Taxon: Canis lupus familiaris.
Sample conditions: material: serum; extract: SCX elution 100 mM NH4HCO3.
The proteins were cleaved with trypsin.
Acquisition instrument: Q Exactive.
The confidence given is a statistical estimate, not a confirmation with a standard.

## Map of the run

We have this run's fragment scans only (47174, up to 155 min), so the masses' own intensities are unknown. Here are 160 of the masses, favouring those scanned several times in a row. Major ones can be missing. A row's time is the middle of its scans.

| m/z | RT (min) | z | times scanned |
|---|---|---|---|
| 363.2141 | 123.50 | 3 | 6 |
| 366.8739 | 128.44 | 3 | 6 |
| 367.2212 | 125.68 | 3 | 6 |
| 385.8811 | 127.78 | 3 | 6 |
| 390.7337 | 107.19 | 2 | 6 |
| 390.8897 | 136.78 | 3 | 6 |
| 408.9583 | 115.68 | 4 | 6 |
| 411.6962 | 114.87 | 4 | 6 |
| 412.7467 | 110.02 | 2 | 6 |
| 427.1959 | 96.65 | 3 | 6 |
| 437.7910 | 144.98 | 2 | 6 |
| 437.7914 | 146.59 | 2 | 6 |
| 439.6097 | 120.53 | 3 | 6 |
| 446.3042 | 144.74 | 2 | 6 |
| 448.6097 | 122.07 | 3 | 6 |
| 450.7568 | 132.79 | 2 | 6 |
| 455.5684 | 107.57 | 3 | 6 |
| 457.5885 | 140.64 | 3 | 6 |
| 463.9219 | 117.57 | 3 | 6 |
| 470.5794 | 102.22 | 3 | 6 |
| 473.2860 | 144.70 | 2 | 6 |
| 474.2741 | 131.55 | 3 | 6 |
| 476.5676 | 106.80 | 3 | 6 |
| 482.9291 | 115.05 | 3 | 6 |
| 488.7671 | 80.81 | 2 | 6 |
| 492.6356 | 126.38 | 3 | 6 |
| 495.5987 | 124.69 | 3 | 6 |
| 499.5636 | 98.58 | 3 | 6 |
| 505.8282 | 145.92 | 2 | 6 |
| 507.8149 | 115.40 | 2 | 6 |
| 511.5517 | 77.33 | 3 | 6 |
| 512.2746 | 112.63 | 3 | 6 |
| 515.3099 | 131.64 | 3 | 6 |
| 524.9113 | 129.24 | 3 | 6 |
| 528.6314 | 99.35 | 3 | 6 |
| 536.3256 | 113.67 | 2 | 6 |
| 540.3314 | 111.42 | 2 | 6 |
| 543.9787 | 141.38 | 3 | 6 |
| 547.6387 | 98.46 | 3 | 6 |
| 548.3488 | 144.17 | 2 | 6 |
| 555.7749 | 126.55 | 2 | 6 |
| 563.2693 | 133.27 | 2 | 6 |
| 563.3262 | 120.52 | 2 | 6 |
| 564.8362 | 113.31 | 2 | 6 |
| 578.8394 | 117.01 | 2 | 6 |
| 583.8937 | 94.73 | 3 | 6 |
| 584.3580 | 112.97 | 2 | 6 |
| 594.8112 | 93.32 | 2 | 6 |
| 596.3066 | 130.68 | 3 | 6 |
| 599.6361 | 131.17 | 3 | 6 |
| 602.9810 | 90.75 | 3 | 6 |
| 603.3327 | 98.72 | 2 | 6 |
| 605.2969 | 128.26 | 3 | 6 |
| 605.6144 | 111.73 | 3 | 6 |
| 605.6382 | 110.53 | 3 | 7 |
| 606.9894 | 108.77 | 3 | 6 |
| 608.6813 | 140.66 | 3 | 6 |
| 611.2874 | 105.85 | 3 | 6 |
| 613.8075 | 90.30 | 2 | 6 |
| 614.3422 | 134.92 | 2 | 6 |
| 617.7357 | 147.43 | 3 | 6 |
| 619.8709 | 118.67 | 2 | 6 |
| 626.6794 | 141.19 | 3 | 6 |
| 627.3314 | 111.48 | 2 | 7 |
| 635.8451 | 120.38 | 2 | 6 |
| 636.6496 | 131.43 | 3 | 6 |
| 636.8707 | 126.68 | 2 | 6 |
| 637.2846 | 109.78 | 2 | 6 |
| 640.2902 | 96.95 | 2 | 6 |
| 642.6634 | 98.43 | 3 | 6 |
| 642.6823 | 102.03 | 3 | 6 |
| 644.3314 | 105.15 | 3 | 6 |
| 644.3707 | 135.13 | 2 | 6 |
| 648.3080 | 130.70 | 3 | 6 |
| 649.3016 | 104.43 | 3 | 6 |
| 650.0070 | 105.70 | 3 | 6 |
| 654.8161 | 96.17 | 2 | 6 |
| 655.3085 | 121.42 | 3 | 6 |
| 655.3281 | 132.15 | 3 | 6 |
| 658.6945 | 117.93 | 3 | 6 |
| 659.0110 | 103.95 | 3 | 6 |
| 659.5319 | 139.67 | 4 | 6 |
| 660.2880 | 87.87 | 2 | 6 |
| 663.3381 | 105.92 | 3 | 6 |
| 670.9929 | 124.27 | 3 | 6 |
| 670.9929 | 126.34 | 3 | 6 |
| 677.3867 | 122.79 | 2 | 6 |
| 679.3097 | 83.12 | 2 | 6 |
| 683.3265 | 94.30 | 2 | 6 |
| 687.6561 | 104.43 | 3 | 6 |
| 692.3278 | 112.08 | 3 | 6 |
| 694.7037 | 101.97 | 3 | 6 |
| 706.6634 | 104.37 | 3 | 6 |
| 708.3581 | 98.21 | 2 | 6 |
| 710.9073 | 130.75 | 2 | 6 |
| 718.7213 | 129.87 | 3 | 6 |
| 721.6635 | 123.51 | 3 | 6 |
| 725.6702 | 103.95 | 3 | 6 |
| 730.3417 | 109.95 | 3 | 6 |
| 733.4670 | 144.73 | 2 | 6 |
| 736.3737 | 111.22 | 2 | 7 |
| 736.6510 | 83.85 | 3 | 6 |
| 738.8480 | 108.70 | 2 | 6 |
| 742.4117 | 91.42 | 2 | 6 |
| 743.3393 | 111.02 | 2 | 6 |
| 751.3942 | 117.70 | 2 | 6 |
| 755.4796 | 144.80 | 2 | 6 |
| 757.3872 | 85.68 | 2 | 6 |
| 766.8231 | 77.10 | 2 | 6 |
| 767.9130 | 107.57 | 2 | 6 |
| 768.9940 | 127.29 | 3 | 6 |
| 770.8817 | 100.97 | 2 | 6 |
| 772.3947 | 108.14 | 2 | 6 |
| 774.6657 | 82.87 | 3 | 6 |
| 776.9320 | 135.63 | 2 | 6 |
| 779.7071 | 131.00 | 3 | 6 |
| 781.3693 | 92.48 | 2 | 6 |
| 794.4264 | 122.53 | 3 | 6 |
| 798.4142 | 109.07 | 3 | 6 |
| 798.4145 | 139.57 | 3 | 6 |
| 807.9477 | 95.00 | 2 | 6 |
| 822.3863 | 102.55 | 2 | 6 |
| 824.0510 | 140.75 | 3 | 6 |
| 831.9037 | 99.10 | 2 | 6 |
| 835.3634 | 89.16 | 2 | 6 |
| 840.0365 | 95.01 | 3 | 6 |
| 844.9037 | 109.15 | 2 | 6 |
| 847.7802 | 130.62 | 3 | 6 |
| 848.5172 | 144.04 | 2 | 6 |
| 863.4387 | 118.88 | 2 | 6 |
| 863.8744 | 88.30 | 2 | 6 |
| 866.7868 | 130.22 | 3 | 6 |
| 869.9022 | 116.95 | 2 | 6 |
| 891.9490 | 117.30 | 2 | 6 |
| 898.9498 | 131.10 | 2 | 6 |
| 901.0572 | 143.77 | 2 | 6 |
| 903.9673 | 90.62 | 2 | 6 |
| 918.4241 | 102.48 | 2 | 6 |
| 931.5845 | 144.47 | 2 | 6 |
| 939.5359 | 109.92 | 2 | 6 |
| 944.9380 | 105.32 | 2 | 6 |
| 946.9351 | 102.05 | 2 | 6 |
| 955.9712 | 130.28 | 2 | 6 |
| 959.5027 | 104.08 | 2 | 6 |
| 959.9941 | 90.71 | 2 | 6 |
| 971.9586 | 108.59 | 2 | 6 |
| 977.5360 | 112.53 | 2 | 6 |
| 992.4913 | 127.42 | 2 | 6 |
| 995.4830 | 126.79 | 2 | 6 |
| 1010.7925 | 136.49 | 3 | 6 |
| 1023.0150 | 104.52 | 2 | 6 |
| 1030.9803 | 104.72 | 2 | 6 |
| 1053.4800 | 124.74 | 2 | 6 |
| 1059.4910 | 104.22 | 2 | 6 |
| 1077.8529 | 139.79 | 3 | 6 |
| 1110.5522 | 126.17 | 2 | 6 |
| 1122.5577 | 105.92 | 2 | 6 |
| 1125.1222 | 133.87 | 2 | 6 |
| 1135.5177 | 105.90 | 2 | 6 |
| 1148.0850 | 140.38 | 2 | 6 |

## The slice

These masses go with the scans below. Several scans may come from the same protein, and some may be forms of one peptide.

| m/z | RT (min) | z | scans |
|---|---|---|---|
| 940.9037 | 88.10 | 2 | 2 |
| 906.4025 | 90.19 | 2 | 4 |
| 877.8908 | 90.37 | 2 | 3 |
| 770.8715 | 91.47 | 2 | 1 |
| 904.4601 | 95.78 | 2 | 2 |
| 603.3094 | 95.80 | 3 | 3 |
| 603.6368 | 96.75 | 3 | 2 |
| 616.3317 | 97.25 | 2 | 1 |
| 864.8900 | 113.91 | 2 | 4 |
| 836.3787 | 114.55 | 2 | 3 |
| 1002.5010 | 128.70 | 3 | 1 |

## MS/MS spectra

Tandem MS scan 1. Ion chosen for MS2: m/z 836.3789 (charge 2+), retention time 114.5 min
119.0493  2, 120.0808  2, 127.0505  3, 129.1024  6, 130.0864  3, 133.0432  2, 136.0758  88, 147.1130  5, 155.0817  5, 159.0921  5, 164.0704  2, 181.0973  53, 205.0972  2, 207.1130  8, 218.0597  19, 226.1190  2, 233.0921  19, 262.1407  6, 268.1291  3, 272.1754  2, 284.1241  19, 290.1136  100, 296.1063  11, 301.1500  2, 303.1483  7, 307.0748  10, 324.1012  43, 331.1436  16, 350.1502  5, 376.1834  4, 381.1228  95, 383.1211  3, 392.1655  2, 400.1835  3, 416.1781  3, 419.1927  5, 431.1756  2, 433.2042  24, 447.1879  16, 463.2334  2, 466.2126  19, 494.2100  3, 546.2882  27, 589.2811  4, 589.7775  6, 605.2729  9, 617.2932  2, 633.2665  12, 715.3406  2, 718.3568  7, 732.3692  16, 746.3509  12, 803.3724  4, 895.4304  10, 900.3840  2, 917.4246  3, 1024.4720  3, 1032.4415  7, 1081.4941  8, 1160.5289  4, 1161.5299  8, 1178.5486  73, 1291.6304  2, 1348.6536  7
Top hit: YC[Carbamidomethyl]GLPGEYWLGNDK, 99%
Protein: Fibrinogen beta chain (FGB, A0A8C0SGZ1)
Matched peaks: {"381.1228": "b3", "136.0758": "Y immonium", "1178.5486": "y10", "324.1012": "b2", "546.2882": "y5", "433.2042": "y4", "466.2126": "a4", "218.0597": "int. C[Carbamidomethyl]G", "284.1241": "int. PGE", "732.3692": "y6", "331.1436": "int. C[Carbamidomethyl]GL", "447.1879": "int. PGEY", "746.3509": "int. PGEYWL", "633.2665": "int. PGEYW", "296.1063": "a2", "895.4304": "y7", "1161.5299": "y10-NH3", "1081.4941": "y9", "1348.6536": "y12", "262.1407": "y2", "129.1024": "y1-H2O", "589.7775": "y10++", "350.1502": "int. YW", "155.0817": "int. PG", "147.1130": "y1", "159.0921": "W immonium", "376.1834": "y3", "1160.5289": "y10-H2O", "400.1835": "int. LGND", "494.2100": "b4", "416.1781": "y4-NH3", "1024.4720": "y8", "130.0864": "y1-NH3", "133.0432": "C(cam) immonium", "463.2334": "int. YWL", "715.3406": "y6-NH3", "1291.6304": "y11"}

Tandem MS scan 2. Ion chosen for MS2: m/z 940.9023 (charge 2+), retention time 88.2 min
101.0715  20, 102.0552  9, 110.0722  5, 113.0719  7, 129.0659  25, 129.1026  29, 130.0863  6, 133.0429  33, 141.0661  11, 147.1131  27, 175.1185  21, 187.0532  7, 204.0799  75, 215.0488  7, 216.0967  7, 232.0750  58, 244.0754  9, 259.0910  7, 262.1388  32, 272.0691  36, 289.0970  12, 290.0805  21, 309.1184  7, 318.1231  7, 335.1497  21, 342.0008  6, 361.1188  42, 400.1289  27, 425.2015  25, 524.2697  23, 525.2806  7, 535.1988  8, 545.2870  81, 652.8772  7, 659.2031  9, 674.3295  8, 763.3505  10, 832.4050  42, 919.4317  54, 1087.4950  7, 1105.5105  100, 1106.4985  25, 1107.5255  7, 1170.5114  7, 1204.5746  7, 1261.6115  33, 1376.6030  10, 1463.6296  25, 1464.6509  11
Top hit: EC[Carbamidomethyl]QSDGVWSGTEPIC[Carbamidomethyl]R, 99%
Protein: Complement C2 (C2, A0A8C0SLA9)
Matched peaks: {"1105.5105": "y9", "545.2870": "y4", "919.4317": "y8", "832.4050": "y7", "272.0691": "b2-H2O", "1261.6115": "y11", "133.0429": "C(cam) immonium", "400.1289": "b3-H2O", "335.1497": "y2", "175.1185": "y1", "290.0805": "b2", "101.0715": "Q immonium", "289.0970": "int. C[Carbamidomethyl]Q", "659.2031": "b6-H2O", "102.0552": "a1", "674.3295": "y5", "1087.4950": "y9-H2O", "318.1231": "y2-NH3", "1204.5746": "y10", "216.0967": "int. QS"}

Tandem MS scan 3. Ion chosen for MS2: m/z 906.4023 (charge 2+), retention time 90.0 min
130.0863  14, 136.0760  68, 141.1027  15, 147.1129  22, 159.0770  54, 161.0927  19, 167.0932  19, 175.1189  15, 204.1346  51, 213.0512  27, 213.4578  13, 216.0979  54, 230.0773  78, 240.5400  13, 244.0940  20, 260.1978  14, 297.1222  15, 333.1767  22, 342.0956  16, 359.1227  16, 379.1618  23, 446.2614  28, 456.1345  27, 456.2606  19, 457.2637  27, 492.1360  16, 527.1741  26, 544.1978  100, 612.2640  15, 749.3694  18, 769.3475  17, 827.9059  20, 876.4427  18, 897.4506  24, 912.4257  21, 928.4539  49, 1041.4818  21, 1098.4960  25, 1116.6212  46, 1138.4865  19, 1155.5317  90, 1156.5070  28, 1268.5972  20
Top hit: DNENAINEYSSELE[Carbamidomethyl]K, 75%; alternatively something unlisted, 25%
Protein: Fibrinogen beta chain (FGB, A0A8C0SGZ1), if the peptide is right
Matched peaks: {"544.1978": "b5", "1155.5317": "y9", "230.0773": "b2", "136.0760": "Y immonium", "216.0979": "int. NE-CO", "446.2614": "y3", "213.0512": "b2-NH3", "456.1345": "b4-NH3", "527.1741": "b5-NH3", "147.1129": "y1", "333.1767": "y2", "912.4257": "y7", "1041.4818": "y8", "1268.5972": "y10", "244.0940": "int. NE", "1138.4865": "y9-NH3", "749.3694": "y6", "342.0956": "b3-NH3", "359.1227": "b3", "130.0863": "y1-NH3"}

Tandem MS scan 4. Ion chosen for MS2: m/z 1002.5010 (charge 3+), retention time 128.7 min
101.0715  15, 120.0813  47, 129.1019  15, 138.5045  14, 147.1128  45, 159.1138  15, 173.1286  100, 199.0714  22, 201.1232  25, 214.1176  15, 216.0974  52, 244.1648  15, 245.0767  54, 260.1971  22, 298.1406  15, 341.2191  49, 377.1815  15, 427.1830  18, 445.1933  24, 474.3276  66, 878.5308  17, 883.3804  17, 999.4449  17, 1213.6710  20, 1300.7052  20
Top hit: SIDELNNNVESVSQSSSSTFQYITLLK isolated at M+2, 85%; alternatively something unlisted, 15%
Protein: Fibrinogen beta chain (FGB, A0A8C0SGZ1)
Matched peaks: {"173.1286": "a2", "474.3276": "y4", "245.0767": "int. DE", "216.0974": "int. SQ", "120.0813": "F immonium", "147.1128": "y1", "201.1232": "b2", "445.1933": "b4", "260.1971": "y2", "1300.7052": "y11", "1213.6710": "y10", "427.1830": "b4-H2O", "878.5308": "y7", "883.3804": "b8-NH3", "129.1019": "y1-H2O", "377.1815": "int. TFQ", "298.1406": "b3-H2O", "101.0715": "Q immonium", "214.1176": "int. NV"}

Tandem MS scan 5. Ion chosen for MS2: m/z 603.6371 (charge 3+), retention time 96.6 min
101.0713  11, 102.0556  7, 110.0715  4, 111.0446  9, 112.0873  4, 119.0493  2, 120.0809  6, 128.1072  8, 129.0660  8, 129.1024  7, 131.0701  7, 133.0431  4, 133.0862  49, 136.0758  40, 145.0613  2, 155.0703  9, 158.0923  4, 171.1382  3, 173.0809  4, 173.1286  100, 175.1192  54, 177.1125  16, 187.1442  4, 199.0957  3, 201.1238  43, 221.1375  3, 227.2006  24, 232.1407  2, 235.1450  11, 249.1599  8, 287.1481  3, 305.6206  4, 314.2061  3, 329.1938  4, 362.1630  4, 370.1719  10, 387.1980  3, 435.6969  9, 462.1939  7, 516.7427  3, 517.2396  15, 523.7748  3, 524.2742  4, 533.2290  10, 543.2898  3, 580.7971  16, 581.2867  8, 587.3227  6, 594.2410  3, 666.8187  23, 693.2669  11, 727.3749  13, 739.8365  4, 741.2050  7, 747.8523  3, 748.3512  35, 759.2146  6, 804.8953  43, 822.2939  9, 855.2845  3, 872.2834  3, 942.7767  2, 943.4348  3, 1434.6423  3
Top hit: TVIYGN[Deamidated]NYRPSGVPDR, 75%; alternatively TVIYGNN[Deamidated]YRPSGVPDR, 25%
The site of the modification is ambiguous.
Protein: Ig-like domain-containing protein (A0A8C0RPB9)
Matched peaks, assuming the first: {"173.1286": "a2", "175.1192": "y1", "201.1238": "b2", "804.8953": "y14++", "136.0758": "Y immonium", "748.3512": "y13++", "666.8187": "y12++", "580.7971": "y10++", "727.3749": "y7", "370.1719": "y3-NH3", "581.2867": "b10-H2O++", "739.8365": "y13-NH3++", "112.0873": "R-NH3 immonium", "158.0923": "y1-NH3", "524.2742": "y9++ M+1", "387.1980": "y3", "523.7748": "y9++", "543.2898": "y5", "314.2061": "b3", "145.0613": "int. SG"}

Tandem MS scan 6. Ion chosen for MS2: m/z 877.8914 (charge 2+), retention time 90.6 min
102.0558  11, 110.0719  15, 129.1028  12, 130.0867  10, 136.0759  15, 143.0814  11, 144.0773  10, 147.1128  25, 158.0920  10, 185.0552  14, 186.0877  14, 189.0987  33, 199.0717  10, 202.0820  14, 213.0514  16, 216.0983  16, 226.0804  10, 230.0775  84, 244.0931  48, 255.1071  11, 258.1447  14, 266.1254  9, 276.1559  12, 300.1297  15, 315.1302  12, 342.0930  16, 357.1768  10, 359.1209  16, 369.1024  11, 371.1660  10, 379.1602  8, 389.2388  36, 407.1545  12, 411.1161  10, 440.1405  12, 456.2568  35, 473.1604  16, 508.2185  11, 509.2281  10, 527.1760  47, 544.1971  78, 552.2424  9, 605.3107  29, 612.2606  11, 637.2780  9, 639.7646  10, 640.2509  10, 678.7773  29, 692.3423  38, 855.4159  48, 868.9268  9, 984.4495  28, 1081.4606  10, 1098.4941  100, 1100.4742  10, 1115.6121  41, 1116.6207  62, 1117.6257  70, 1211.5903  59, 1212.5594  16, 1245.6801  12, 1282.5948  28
Top hit: DNENAINEYSSELEK, 99%
Protein: Fibrinogen beta chain (FGB, A0A8C0SGZ1)
Matched peaks: {"1098.4941": "y9", "230.0775": "b2", "544.1971": "b5", "1211.5903": "y10", "855.4159": "y7", "244.0931": "int. NE", "527.1760": "b5-NH3", "692.3423": "y6", "389.2388": "y3", "605.3107": "y5", "1282.5948": "y11", "984.4495": "y8", "147.1128": "y1", "213.0514": "b2-NH3", "216.0983": "int. NE-CO", "342.0930": "b3-NH3", "359.1209": "b3", "473.1604": "b4", "136.0759": "Y immonium", "202.0820": "a2", "258.1447": "y2-H2O", "186.0877": "int. NA", "276.1559": "y2", "129.1028": "y1-H2O", "407.1545": "int. NEY", "315.1302": "int. ENA", "102.0558": "E immonium", "640.2509": "b6-NH3", "357.1768": "int. INE", "158.0920": "int. NA-CO", "226.0804": "int. NE-H2O", "1081.4606": "y9-NH3", "130.0867": "y1-NH3"}

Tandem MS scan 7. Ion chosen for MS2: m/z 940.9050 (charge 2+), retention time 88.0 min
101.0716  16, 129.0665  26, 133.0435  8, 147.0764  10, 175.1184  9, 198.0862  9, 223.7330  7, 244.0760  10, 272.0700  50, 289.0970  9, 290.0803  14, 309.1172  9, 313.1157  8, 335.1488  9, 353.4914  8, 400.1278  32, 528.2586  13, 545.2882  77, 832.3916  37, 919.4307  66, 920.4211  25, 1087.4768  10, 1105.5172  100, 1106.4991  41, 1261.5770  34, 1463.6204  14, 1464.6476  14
Same precursor as scan 2 and at about the same time. Recurring here: scan 2's b2, y1, y2, y4, y7, y8 and y9.
Top hit: EC[Carbamidomethyl]QSDGVWSGTEPIC[Carbamidomethyl]R, 99%
Protein: Complement C2 (C2, A0A8C0SLA9)
Matched peaks: {"1105.5172": "y9", "545.2882": "y4", "919.4307": "y8", "272.0700": "b2-H2O", "832.3916": "y7", "1261.5770": "y11", "400.1278": "b3-H2O", "101.0716": "Q immonium", "290.0803": "b2", "528.2586": "y4-NH3", "175.1184": "y1", "289.0970": "int. C[Carbamidomethyl]Q", "335.1488": "y2", "133.0435": "C(cam) immonium"}

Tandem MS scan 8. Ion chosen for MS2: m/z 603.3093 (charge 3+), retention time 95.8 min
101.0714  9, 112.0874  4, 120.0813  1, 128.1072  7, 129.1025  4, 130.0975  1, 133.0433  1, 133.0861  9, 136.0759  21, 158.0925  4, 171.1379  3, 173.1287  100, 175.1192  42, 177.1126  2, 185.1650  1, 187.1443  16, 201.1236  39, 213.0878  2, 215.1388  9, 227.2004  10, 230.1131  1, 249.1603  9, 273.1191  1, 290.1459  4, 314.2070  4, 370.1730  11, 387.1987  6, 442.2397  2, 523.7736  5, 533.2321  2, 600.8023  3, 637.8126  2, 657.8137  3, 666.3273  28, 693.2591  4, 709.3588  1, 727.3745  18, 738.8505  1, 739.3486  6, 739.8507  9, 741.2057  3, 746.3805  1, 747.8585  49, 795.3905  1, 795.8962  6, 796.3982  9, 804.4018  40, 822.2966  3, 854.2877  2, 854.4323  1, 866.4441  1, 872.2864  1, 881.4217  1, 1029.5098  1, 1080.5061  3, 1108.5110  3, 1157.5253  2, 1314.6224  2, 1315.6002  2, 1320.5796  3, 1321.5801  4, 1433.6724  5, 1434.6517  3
Top hit: TVIYGNNYRPSGVPDR, 99%
Protein: Ig-like domain-containing protein (A0A8C0RPB9)
Matched peaks: {"173.1287": "a2", "747.8585": "y13++", "175.1192": "y1", "804.4018": "y14++", "201.1236": "b2", "666.3273": "y12++", "136.0759": "Y immonium", "727.3745": "y7", "370.1730": "y3-NH3", "739.8507": "y13-NH3++ M+1", "739.3486": "y13-NH3++", "387.1987": "y3", "523.7736": "y9++", "112.0874": "R-NH3 immonium", "158.0925": "y1-NH3", "314.2070": "b3", "290.1459": "y2", "657.8137": "y12-NH3++", "637.8126": "y11++", "213.0878": "int. PD", "442.2397": "y8++", "1314.6224": "y12-NH3", "866.4441": "y8-NH3", "795.3905": "y14-H2O++", "1029.5098": "y9-NH3", "709.3588": "y7-H2O", "273.1191": "y2-NH3", "738.8505": "y13-H2O++"}

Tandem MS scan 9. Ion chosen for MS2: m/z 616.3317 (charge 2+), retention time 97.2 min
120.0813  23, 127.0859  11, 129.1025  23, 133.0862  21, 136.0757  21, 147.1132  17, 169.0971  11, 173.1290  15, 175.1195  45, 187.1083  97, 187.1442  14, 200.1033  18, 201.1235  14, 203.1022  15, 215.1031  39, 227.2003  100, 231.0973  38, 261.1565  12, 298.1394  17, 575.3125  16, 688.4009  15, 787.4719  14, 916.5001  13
Top hit: DVTEVINSLNK, 99%
Protein: Complement C2 (C2, A0A8C0SLA9)
Matched peaks: {"187.1083": "a2", "215.1031": "b2", "129.1025": "y1-H2O", "147.1132": "y1", "298.1394": "b3-H2O", "575.3125": "y5", "688.4009": "y6", "787.4719": "y7", "261.1565": "y2"}

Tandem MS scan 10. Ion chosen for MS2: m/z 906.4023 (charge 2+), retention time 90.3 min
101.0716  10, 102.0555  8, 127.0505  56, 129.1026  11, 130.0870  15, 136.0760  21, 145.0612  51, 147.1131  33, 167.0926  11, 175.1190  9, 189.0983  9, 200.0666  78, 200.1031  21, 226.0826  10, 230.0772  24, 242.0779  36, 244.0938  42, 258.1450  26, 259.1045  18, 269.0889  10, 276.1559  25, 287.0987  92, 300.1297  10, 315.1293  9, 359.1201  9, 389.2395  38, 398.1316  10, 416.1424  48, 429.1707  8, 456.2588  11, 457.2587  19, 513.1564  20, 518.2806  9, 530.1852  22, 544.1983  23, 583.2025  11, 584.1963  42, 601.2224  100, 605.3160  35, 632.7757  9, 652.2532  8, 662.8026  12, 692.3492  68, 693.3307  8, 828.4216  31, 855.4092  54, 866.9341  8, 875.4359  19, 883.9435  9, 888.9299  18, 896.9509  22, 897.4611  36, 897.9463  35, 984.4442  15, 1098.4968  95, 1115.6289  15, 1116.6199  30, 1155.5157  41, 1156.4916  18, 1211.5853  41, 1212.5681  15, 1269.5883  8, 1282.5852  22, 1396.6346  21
Top hit: D[Carbamidomethyl]NENAINEYSSELEK, 45%; alternatively [Carbamidomethyl]-DNENAINEYSSELEK, 20%; alternatively DNE[Carbamidomethyl]NAINEYSSELEK, 10%; alternatively something unlisted, 25%
The site of the modification is ambiguous.
Protein: Fibrinogen beta chain (FGB, A0A8C0SGZ1), if the peptide is right
Matched peaks, assuming the first: {"601.2224": "b5", "1098.4968": "y9", "287.0987": "b2", "692.3492": "y6", "855.4092": "y7", "145.0612": "a1", "416.1424": "b3", "584.1963": "b5-NH3", "244.0938": "int. NE", "1211.5853": "y10", "389.2395": "y3", "605.3160": "y5", "147.1131": "y1", "258.1450": "y2-H2O", "276.1559": "y2", "530.1852": "b4", "136.0760": "Y immonium", "513.1564": "b4-NH3", "259.1045": "a2", "984.4442": "y8", "130.0870": "y1-NH3", "129.1026": "y1-H2O", "398.1316": "b3-H2O", "226.0826": "int. NE-H2O", "269.0889": "b2-H2O", "518.2806": "y4", "315.1293": "int. ENA", "102.0555": "E immonium", "429.1707": "int. NENA"}

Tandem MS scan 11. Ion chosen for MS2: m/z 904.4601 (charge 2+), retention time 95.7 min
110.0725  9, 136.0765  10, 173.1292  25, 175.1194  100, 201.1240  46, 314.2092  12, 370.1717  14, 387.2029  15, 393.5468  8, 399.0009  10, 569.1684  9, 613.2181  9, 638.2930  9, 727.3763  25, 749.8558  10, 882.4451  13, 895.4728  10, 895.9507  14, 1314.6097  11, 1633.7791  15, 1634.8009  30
Same neutral mass as scan 8, at another charge and at about the same time. Recurring here: scan 8's b2, b3, y1, y3 and y7.
Top hit: TVIYGNNYRPSGVPDR, 90%
Protein: Ig-like domain-containing protein (A0A8C0RPB9)
Matched peaks: {"175.1194": "y1", "201.1240": "b2", "727.3763": "y7", "173.1292": "a2", "387.2029": "y3", "370.1717": "y3-NH3", "895.9507": "p-NH3++", "314.2092": "b3", "136.0765": "Y immonium"}

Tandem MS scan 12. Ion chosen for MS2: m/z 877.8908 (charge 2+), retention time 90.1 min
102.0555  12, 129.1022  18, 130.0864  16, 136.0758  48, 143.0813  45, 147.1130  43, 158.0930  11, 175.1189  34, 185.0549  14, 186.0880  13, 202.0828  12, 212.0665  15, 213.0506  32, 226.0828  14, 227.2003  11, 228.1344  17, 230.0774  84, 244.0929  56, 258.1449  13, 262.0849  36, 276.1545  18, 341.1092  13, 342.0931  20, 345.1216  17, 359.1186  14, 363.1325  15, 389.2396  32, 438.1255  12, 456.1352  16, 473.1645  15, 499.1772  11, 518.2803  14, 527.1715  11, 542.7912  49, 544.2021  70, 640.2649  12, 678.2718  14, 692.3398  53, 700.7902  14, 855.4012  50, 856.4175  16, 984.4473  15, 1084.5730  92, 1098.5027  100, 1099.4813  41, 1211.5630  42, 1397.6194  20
Same precursor as scan 6. The peaks in common include scan 6's b5, y1, y2, y3, y6, y7, y8 and y9.
Top hit: DNENAINEYSSELEK, 99%
Protein: Fibrinogen beta chain (FGB, A0A8C0SGZ1)
Matched peaks: {"1098.5027": "y9", "230.0774": "b2", "544.2021": "b5", "244.0929": "int. NE", "692.3398": "y6", "855.4012": "y7", "136.0758": "Y immonium", "147.1130": "y1", "1211.5630": "y10", "213.0506": "b2-NH3", "389.2396": "y3", "342.0931": "b3-NH3", "129.1022": "y1-H2O", "276.1545": "y2", "228.1344": "int. IN", "130.0864": "y1-NH3", "456.1352": "b4-NH3", "473.1645": "b4", "984.4473": "y8", "212.0665": "b2-H2O", "359.1186": "b3", "518.2803": "y4", "226.0828": "int. NE-H2O", "186.0880": "int. NA", "341.1092": "b3-H2O", "258.1449": "y2-H2O", "640.2649": "b6-NH3", "102.0555": "E immonium", "202.0828": "a2", "158.0930": "int. NA-CO", "527.1715": "b5-NH3"}

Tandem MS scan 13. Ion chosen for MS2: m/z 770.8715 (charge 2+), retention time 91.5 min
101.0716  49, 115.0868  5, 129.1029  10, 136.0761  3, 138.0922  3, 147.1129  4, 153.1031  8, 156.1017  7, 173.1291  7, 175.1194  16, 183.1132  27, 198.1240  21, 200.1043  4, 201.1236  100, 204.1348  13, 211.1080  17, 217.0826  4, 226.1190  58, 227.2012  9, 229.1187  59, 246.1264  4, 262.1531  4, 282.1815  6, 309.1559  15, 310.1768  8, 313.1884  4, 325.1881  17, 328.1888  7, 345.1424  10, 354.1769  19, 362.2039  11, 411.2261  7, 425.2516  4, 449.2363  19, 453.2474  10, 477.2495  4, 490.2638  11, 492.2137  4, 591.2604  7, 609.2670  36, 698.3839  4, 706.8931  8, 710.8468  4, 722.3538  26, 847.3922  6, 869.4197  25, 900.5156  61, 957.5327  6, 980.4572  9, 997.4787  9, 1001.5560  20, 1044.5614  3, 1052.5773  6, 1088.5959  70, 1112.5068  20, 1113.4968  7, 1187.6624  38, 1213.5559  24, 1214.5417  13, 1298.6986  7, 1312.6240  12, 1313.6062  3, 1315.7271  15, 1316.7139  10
Top hit: EVVTDQFLC[Carbamidomethyl]SGTGK, 99%
Protein: Complement C2 (C2, A0A8C0SLA9)
Matched peaks: {"201.1236": "a2", "229.1187": "b2", "101.0716": "Q immonium", "609.2670": "y6", "722.3538": "y7", "869.4197": "y8", "1213.5559": "y11", "1112.5068": "y10", "449.2363": "y5", "211.1080": "b2-H2O", "204.1348": "y2", "1312.6240": "y12", "362.2039": "y4", "129.1029": "y1-H2O", "345.1424": "int. TDQ", "997.4787": "y9", "980.4572": "y9-NH3", "310.1768": "b3-H2O", "411.2261": "b4-H2O", "591.2604": "y6-H2O", "328.1888": "b3", "492.2137": "int. TDQF", "147.1129": "y1"}

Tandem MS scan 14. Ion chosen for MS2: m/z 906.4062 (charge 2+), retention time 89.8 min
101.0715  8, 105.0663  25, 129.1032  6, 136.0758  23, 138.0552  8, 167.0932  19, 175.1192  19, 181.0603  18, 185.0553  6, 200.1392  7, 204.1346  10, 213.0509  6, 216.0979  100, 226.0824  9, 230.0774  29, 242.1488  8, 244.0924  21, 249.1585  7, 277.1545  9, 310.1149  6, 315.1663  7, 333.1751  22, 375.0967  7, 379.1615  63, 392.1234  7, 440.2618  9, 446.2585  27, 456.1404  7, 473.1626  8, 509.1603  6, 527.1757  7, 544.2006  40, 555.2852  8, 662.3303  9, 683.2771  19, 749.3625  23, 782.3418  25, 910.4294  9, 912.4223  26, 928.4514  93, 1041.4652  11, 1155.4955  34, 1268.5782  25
Against scan 6, this peptide measures about 57.03 Da heavier. Shared peaks include scan 6's b2, b4 and b5. Moved by the same mass: that scan's y3 to 446.2585, y5 to 662.3303, y6 to 749.3625, y8 to 1041.4652.
Top hit: DNENAINEYSSELE[Carbamidomethyl]K, 70%; alternatively DNENAINEYSSELEK[Carbamidomethyl], 5%; alternatively something unlisted, 25%
The site of the modification is ambiguous.
Protein: Fibrinogen beta chain (FGB, A0A8C0SGZ1), if the peptide is right
Matched peaks, assuming the first: {"544.2006": "b5", "1155.4955": "y9", "230.0774": "b2", "446.2585": "y3", "912.4223": "y7", "1268.5782": "y10", "749.3625": "y6", "136.0758": "Y immonium", "333.1751": "y2", "1041.4652": "y8", "662.3303": "y5", "473.1626": "b4", "527.1757": "b5-NH3", "456.1404": "b4-NH3", "315.1663": "y2-H2O", "213.0509": "b2-NH3"}

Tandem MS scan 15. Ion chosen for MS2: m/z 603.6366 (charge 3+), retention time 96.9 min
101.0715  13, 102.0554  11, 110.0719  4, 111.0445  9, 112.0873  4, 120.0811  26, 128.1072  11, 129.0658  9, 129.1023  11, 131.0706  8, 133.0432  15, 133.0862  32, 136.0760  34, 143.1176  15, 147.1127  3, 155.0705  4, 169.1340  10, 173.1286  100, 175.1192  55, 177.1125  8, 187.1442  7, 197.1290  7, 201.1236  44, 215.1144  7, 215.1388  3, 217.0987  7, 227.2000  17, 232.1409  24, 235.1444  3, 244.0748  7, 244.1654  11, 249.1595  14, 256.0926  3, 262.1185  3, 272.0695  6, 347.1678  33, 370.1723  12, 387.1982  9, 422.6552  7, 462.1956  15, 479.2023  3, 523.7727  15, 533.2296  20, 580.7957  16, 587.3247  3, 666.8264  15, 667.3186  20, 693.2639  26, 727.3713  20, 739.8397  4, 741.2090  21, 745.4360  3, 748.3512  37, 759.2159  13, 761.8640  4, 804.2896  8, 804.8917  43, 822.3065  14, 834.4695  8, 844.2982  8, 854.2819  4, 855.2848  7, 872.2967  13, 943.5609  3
Relative to scan 8, the neutral mass is about 0.98 Da heavier. The peaks in common include scan 8's b2, y1, y3, y7 and y9++. Moved by the same mass, divided by the ion's charge: scan 8's y13++ to 748.3512, y14++ to 804.8917.
Top hit: TVIYGN[Deamidated]NYRPSGVPDR, 90%; alternatively TVIYGNN[Deamidated]YRPSGVPDR, 10%
The site of the modification is ambiguous.
Protein: Ig-like domain-containing protein (A0A8C0RPB9)
Matched peaks, assuming the first: {"173.1286": "a2", "175.1192": "y1", "201.1236": "b2", "804.8917": "y14++", "748.3512": "y13++", "136.0760": "Y immonium", "727.3713": "y7", "580.7957": "y10++", "523.7727": "y9++", "370.1723": "y3-NH3", "169.1340": "int. VP-CO", "387.1982": "y3", "197.1290": "int. VP", "112.0873": "R-NH3 immonium", "739.8397": "y13-NH3++"}

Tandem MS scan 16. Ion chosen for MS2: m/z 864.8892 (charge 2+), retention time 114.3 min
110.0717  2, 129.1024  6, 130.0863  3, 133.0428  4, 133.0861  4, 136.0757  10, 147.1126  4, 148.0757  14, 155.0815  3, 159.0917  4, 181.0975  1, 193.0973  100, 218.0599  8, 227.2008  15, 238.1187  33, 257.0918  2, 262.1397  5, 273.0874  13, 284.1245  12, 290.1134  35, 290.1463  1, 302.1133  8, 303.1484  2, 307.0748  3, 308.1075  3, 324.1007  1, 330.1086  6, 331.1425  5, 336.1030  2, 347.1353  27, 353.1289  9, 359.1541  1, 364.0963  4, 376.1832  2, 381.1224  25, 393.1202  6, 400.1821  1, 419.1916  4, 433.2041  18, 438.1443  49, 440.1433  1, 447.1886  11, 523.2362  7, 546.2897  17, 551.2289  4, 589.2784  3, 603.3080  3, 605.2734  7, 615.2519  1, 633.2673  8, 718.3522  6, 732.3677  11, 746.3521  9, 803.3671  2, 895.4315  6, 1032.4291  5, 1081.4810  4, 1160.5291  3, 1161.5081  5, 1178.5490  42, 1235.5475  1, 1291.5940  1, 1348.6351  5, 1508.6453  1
Compared with scan 1, the neutral mass is about 57.02 Da heavier. Recurring here: scan 1's y1, y2, y3, y4, y5, y6, y7 and y10. Moved by the same mass: scan 1's b2 to 381.1224, b3 to 438.1443, b4 to 551.2289.
Top hit: [Carbamidomethyl]-YC[Carbamidomethyl]GLPGEYWLGNDK, 75%; alternatively something unlisted, 25%
Protein: Fibrinogen beta chain (FGB, A0A8C0SGZ1), if the peptide is right
Matched peaks: {"193.0973": "a1", "438.1443": "b3", "1178.5490": "y10", "381.1224": "b2", "433.2041": "y4", "546.2897": "y5", "284.1245": "int. PGE", "732.3677": "y6", "447.1886": "int. PGEY", "136.0757": "Y immonium", "353.1289": "a2", "746.3521": "int. PGEYWL", "633.2673": "int. PGEYW", "218.0599": "int. C[Carbamidomethyl]G", "523.2362": "a4", "895.4315": "y7", "129.1024": "y1-H2O", "331.1425": "int. C[Carbamidomethyl]GL", "262.1397": "y2", "133.0428": "C(cam) immonium", "159.0917": "W immonium", "551.2289": "b4", "147.1126": "y1", "130.0863": "y1-NH3", "155.0815": "int. PG", "1160.5291": "y10-H2O", "376.1832": "y3", "400.1821": "int. LGND", "359.1541": "y3-NH3"}

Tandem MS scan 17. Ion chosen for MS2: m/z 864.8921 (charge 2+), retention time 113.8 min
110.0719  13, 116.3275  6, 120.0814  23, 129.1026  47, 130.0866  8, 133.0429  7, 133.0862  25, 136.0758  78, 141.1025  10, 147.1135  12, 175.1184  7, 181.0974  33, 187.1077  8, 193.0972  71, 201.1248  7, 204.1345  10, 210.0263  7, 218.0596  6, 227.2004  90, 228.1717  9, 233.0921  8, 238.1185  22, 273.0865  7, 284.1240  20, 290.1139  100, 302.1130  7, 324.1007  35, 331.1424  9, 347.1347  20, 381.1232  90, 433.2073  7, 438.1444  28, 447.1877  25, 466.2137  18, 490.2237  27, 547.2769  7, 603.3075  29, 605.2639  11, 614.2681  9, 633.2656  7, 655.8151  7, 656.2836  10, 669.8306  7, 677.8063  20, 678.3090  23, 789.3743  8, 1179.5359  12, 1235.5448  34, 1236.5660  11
Relative to scan 1, the neutral mass is about 57.03 Da heavier. Recurring here: that scan's b2, b3 and y1. Moved by the same mass: scan 1's y3 to 433.2073, y4 to 490.2237, y5 to 603.3075.
Top hit: YC[Carbamidomethyl]GLPGEYWLGND[Carbamidomethyl]K, 70%; alternatively something unlisted, 30%
Protein: Fibrinogen beta chain (FGB, A0A8C0SGZ1), if the peptide is right
Matched peaks: {"381.1232": "b3", "136.0758": "Y immonium", "129.1026": "y1-H2O", "324.1007": "b2", "1235.5448": "y10", "603.3075": "y5", "490.2237": "y4", "447.1877": "int. PGEY", "284.1240": "int. PGE", "147.1135": "y1", "331.1424": "int. C[Carbamidomethyl]GL", "789.3743": "y6", "130.0866": "y1-NH3", "433.2073": "y3", "133.0429": "C(cam) immonium", "633.2656": "int. PGEYW"}

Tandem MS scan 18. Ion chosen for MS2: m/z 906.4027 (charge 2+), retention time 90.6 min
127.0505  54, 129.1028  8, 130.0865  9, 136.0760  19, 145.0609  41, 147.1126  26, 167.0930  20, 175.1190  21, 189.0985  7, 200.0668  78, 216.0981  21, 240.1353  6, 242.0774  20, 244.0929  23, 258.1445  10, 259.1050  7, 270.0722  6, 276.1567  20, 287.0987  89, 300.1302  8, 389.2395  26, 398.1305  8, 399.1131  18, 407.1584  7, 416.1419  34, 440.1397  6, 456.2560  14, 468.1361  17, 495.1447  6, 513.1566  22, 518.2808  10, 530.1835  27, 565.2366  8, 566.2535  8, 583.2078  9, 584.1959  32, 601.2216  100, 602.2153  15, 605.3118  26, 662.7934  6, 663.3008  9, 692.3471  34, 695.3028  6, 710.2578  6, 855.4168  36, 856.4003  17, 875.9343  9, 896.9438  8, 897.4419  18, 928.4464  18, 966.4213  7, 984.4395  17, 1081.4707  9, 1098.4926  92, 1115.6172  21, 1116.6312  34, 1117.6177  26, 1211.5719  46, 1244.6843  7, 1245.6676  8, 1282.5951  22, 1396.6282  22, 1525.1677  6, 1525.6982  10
Against scan 6, the neutral mass is about 57.02 Da heavier. Recurring here: that scan's y2, y3, y5, y6, y7, y8, y9 and y10. Moved by the same mass: that scan's b2 to 287.0987, b3 to 416.1419, b4 to 530.1835, b5 to 601.2216.
Top hit: D[Carbamidomethyl]NENAINEYSSELEK, 65%; alternatively something unlisted, 35%
Protein: Fibrinogen beta chain (FGB, A0A8C0SGZ1), if the peptide is right
Matched peaks: {"601.2216": "b5", "1098.4926": "y9", "287.0987": "b2", "1211.5719": "y10", "145.0609": "a1", "855.4168": "y7", "692.3471": "y6", "416.1419": "b3", "584.1959": "b5-NH3", "530.1835": "b4", "605.3118": "y5", "147.1126": "y1", "389.2395": "y3", "244.0929": "int. NE", "513.1566": "b4-NH3", "216.0981": "int. NE-CO", "276.1567": "y2", "136.0760": "Y immonium", "399.1131": "b3-NH3", "984.4395": "y8", "518.2808": "y4", "258.1445": "y2-H2O", "1525.6982": "y13", "1081.4707": "y9-NH3", "130.0865": "y1-NH3", "583.2078": "b5-H2O", "129.1028": "y1-H2O", "398.1305": "b3-H2O", "407.1584": "int. NEY", "259.1050": "a2", "270.0722": "b2-NH3"}

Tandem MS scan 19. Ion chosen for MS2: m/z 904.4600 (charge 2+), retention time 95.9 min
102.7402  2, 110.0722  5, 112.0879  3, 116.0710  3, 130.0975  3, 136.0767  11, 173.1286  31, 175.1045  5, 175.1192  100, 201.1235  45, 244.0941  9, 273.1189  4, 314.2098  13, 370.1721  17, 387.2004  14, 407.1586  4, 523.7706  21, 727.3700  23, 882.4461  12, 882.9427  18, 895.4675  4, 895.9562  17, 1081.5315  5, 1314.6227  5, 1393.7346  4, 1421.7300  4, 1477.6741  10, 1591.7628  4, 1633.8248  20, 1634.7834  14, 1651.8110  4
Same precursor as scan 11 and at about the same time. Shared peaks include scan 11's b2, b3, y1, y3 and y7.
Top hit: TVIYGNNYRPSGVPDR, 90%
Protein: Ig-like domain-containing protein (A0A8C0RPB9)
Matched peaks: {"175.1192": "y1", "201.1235": "b2", "173.1286": "a2", "727.3700": "y7", "523.7706": "y9++", "1633.8248": "b15", "895.9562": "p-NH3++", "370.1721": "y3-NH3", "387.2004": "y3", "314.2098": "b3", "136.0767": "Y immonium", "1477.6741": "y13-NH3", "1081.5315": "b9", "1314.6227": "y12-NH3", "1421.7300": "b13", "895.4675": "p-H2O++", "273.1189": "y2-NH3", "112.0879": "R-NH3 immonium"}

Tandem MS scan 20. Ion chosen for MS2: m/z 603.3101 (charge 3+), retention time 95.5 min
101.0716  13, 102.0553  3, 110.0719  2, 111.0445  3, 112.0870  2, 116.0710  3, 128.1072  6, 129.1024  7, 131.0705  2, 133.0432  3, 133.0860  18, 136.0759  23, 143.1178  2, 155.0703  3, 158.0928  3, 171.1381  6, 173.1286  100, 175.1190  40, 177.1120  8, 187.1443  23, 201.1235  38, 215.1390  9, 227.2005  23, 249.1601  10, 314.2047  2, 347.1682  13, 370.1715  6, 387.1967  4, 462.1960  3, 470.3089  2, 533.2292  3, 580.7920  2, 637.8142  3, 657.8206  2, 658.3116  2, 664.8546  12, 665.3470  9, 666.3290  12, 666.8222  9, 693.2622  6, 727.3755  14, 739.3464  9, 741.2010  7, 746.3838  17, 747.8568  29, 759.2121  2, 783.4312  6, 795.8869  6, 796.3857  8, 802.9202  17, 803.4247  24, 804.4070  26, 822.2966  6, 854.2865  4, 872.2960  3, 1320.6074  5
The same precursor as scan 8 and at about the same time. Shared peaks include that scan's b3, y1, y3, y7, y11++, y12++, y13++ and y14++.
Top hit: TVIYGNNYRPSGVPDR, 99%
Protein: Ig-like domain-containing protein (A0A8C0RPB9)
Matched peaks: {"173.1286": "a2", "175.1190": "y1", "201.1235": "b2", "747.8568": "y13++", "804.4070": "y14++", "136.0759": "Y immonium", "727.3755": "y7", "666.3290": "y12++", "739.3464": "y13-NH3++", "796.3857": "y14-NH3++ M+1", "795.8869": "y14-NH3++", "370.1715": "y3-NH3", "387.1967": "y3", "158.0928": "y1-NH3", "637.8142": "y11++", "112.0870": "R-NH3 immonium", "580.7920": "y10++", "657.8206": "y12-NH3++", "314.2047": "b3"}

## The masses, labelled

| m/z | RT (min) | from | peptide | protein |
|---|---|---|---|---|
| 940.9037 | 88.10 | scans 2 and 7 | EC[Carbamidomethyl]QSDGVWSGTEPIC[Carbamidomethyl]R | Complement C2 (A0A8C0SLA9) |
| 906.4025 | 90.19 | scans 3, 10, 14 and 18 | DNENAINEYSSELE[Carbamidomethyl]K (uncertain) | FGB, if the peptide is right |
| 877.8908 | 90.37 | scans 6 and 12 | DNENAINEYSSELEK | FGB |
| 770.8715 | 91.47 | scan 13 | EVVTDQFLC[Carbamidomethyl]SGTGK | Complement C2 (A0A8C0SLA9) |
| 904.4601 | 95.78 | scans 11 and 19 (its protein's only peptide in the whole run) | TVIYGNNYRPSGVPDR | Ig-like domain-containing protein (A0A8C0RPB9) (rests on one peptide) |
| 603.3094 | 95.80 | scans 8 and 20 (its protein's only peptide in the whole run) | TVIYGNNYRPSGVPDR | Ig-like domain-containing protein (A0A8C0RPB9) (rests on one peptide) |
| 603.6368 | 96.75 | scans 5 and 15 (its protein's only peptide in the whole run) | TVIYGN[Deamidated]NYRPSGVPDR (site uncertain) | Ig-like domain-containing protein (A0A8C0RPB9) (rests on one peptide) |
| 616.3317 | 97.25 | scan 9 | DVTEVINSLNK | Complement C2 (A0A8C0SLA9) |
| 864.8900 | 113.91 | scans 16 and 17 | [Carbamidomethyl]-YC[Carbamidomethyl]GLPGEYWLGNDK (uncertain) | FGB, if the peptide is right |
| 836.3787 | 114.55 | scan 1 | YC[Carbamidomethyl]GLPGEYWLGNDK | FGB |
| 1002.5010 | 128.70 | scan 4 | SIDELNNNVESVSQSSSSTFQYITLLK isolated at M+2 | FGB |

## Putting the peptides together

- Scans 1, 4, 6 and 12: 3 peptides of Fibrinogen beta chain (FGB, A0A8C0SGZ1). These scans cover residues 130-156, 168-182 and 319-332 of its 495 residues. Scans 3, 10, 14, 16, 17 and 18 may belong here too.
- Scans 2, 7, 9 and 13: 3 peptides of Complement C2 (C2, A0A8C0SLA9). These scans cover residues 189-204, 314-324 and 656-669 of its 748 residues.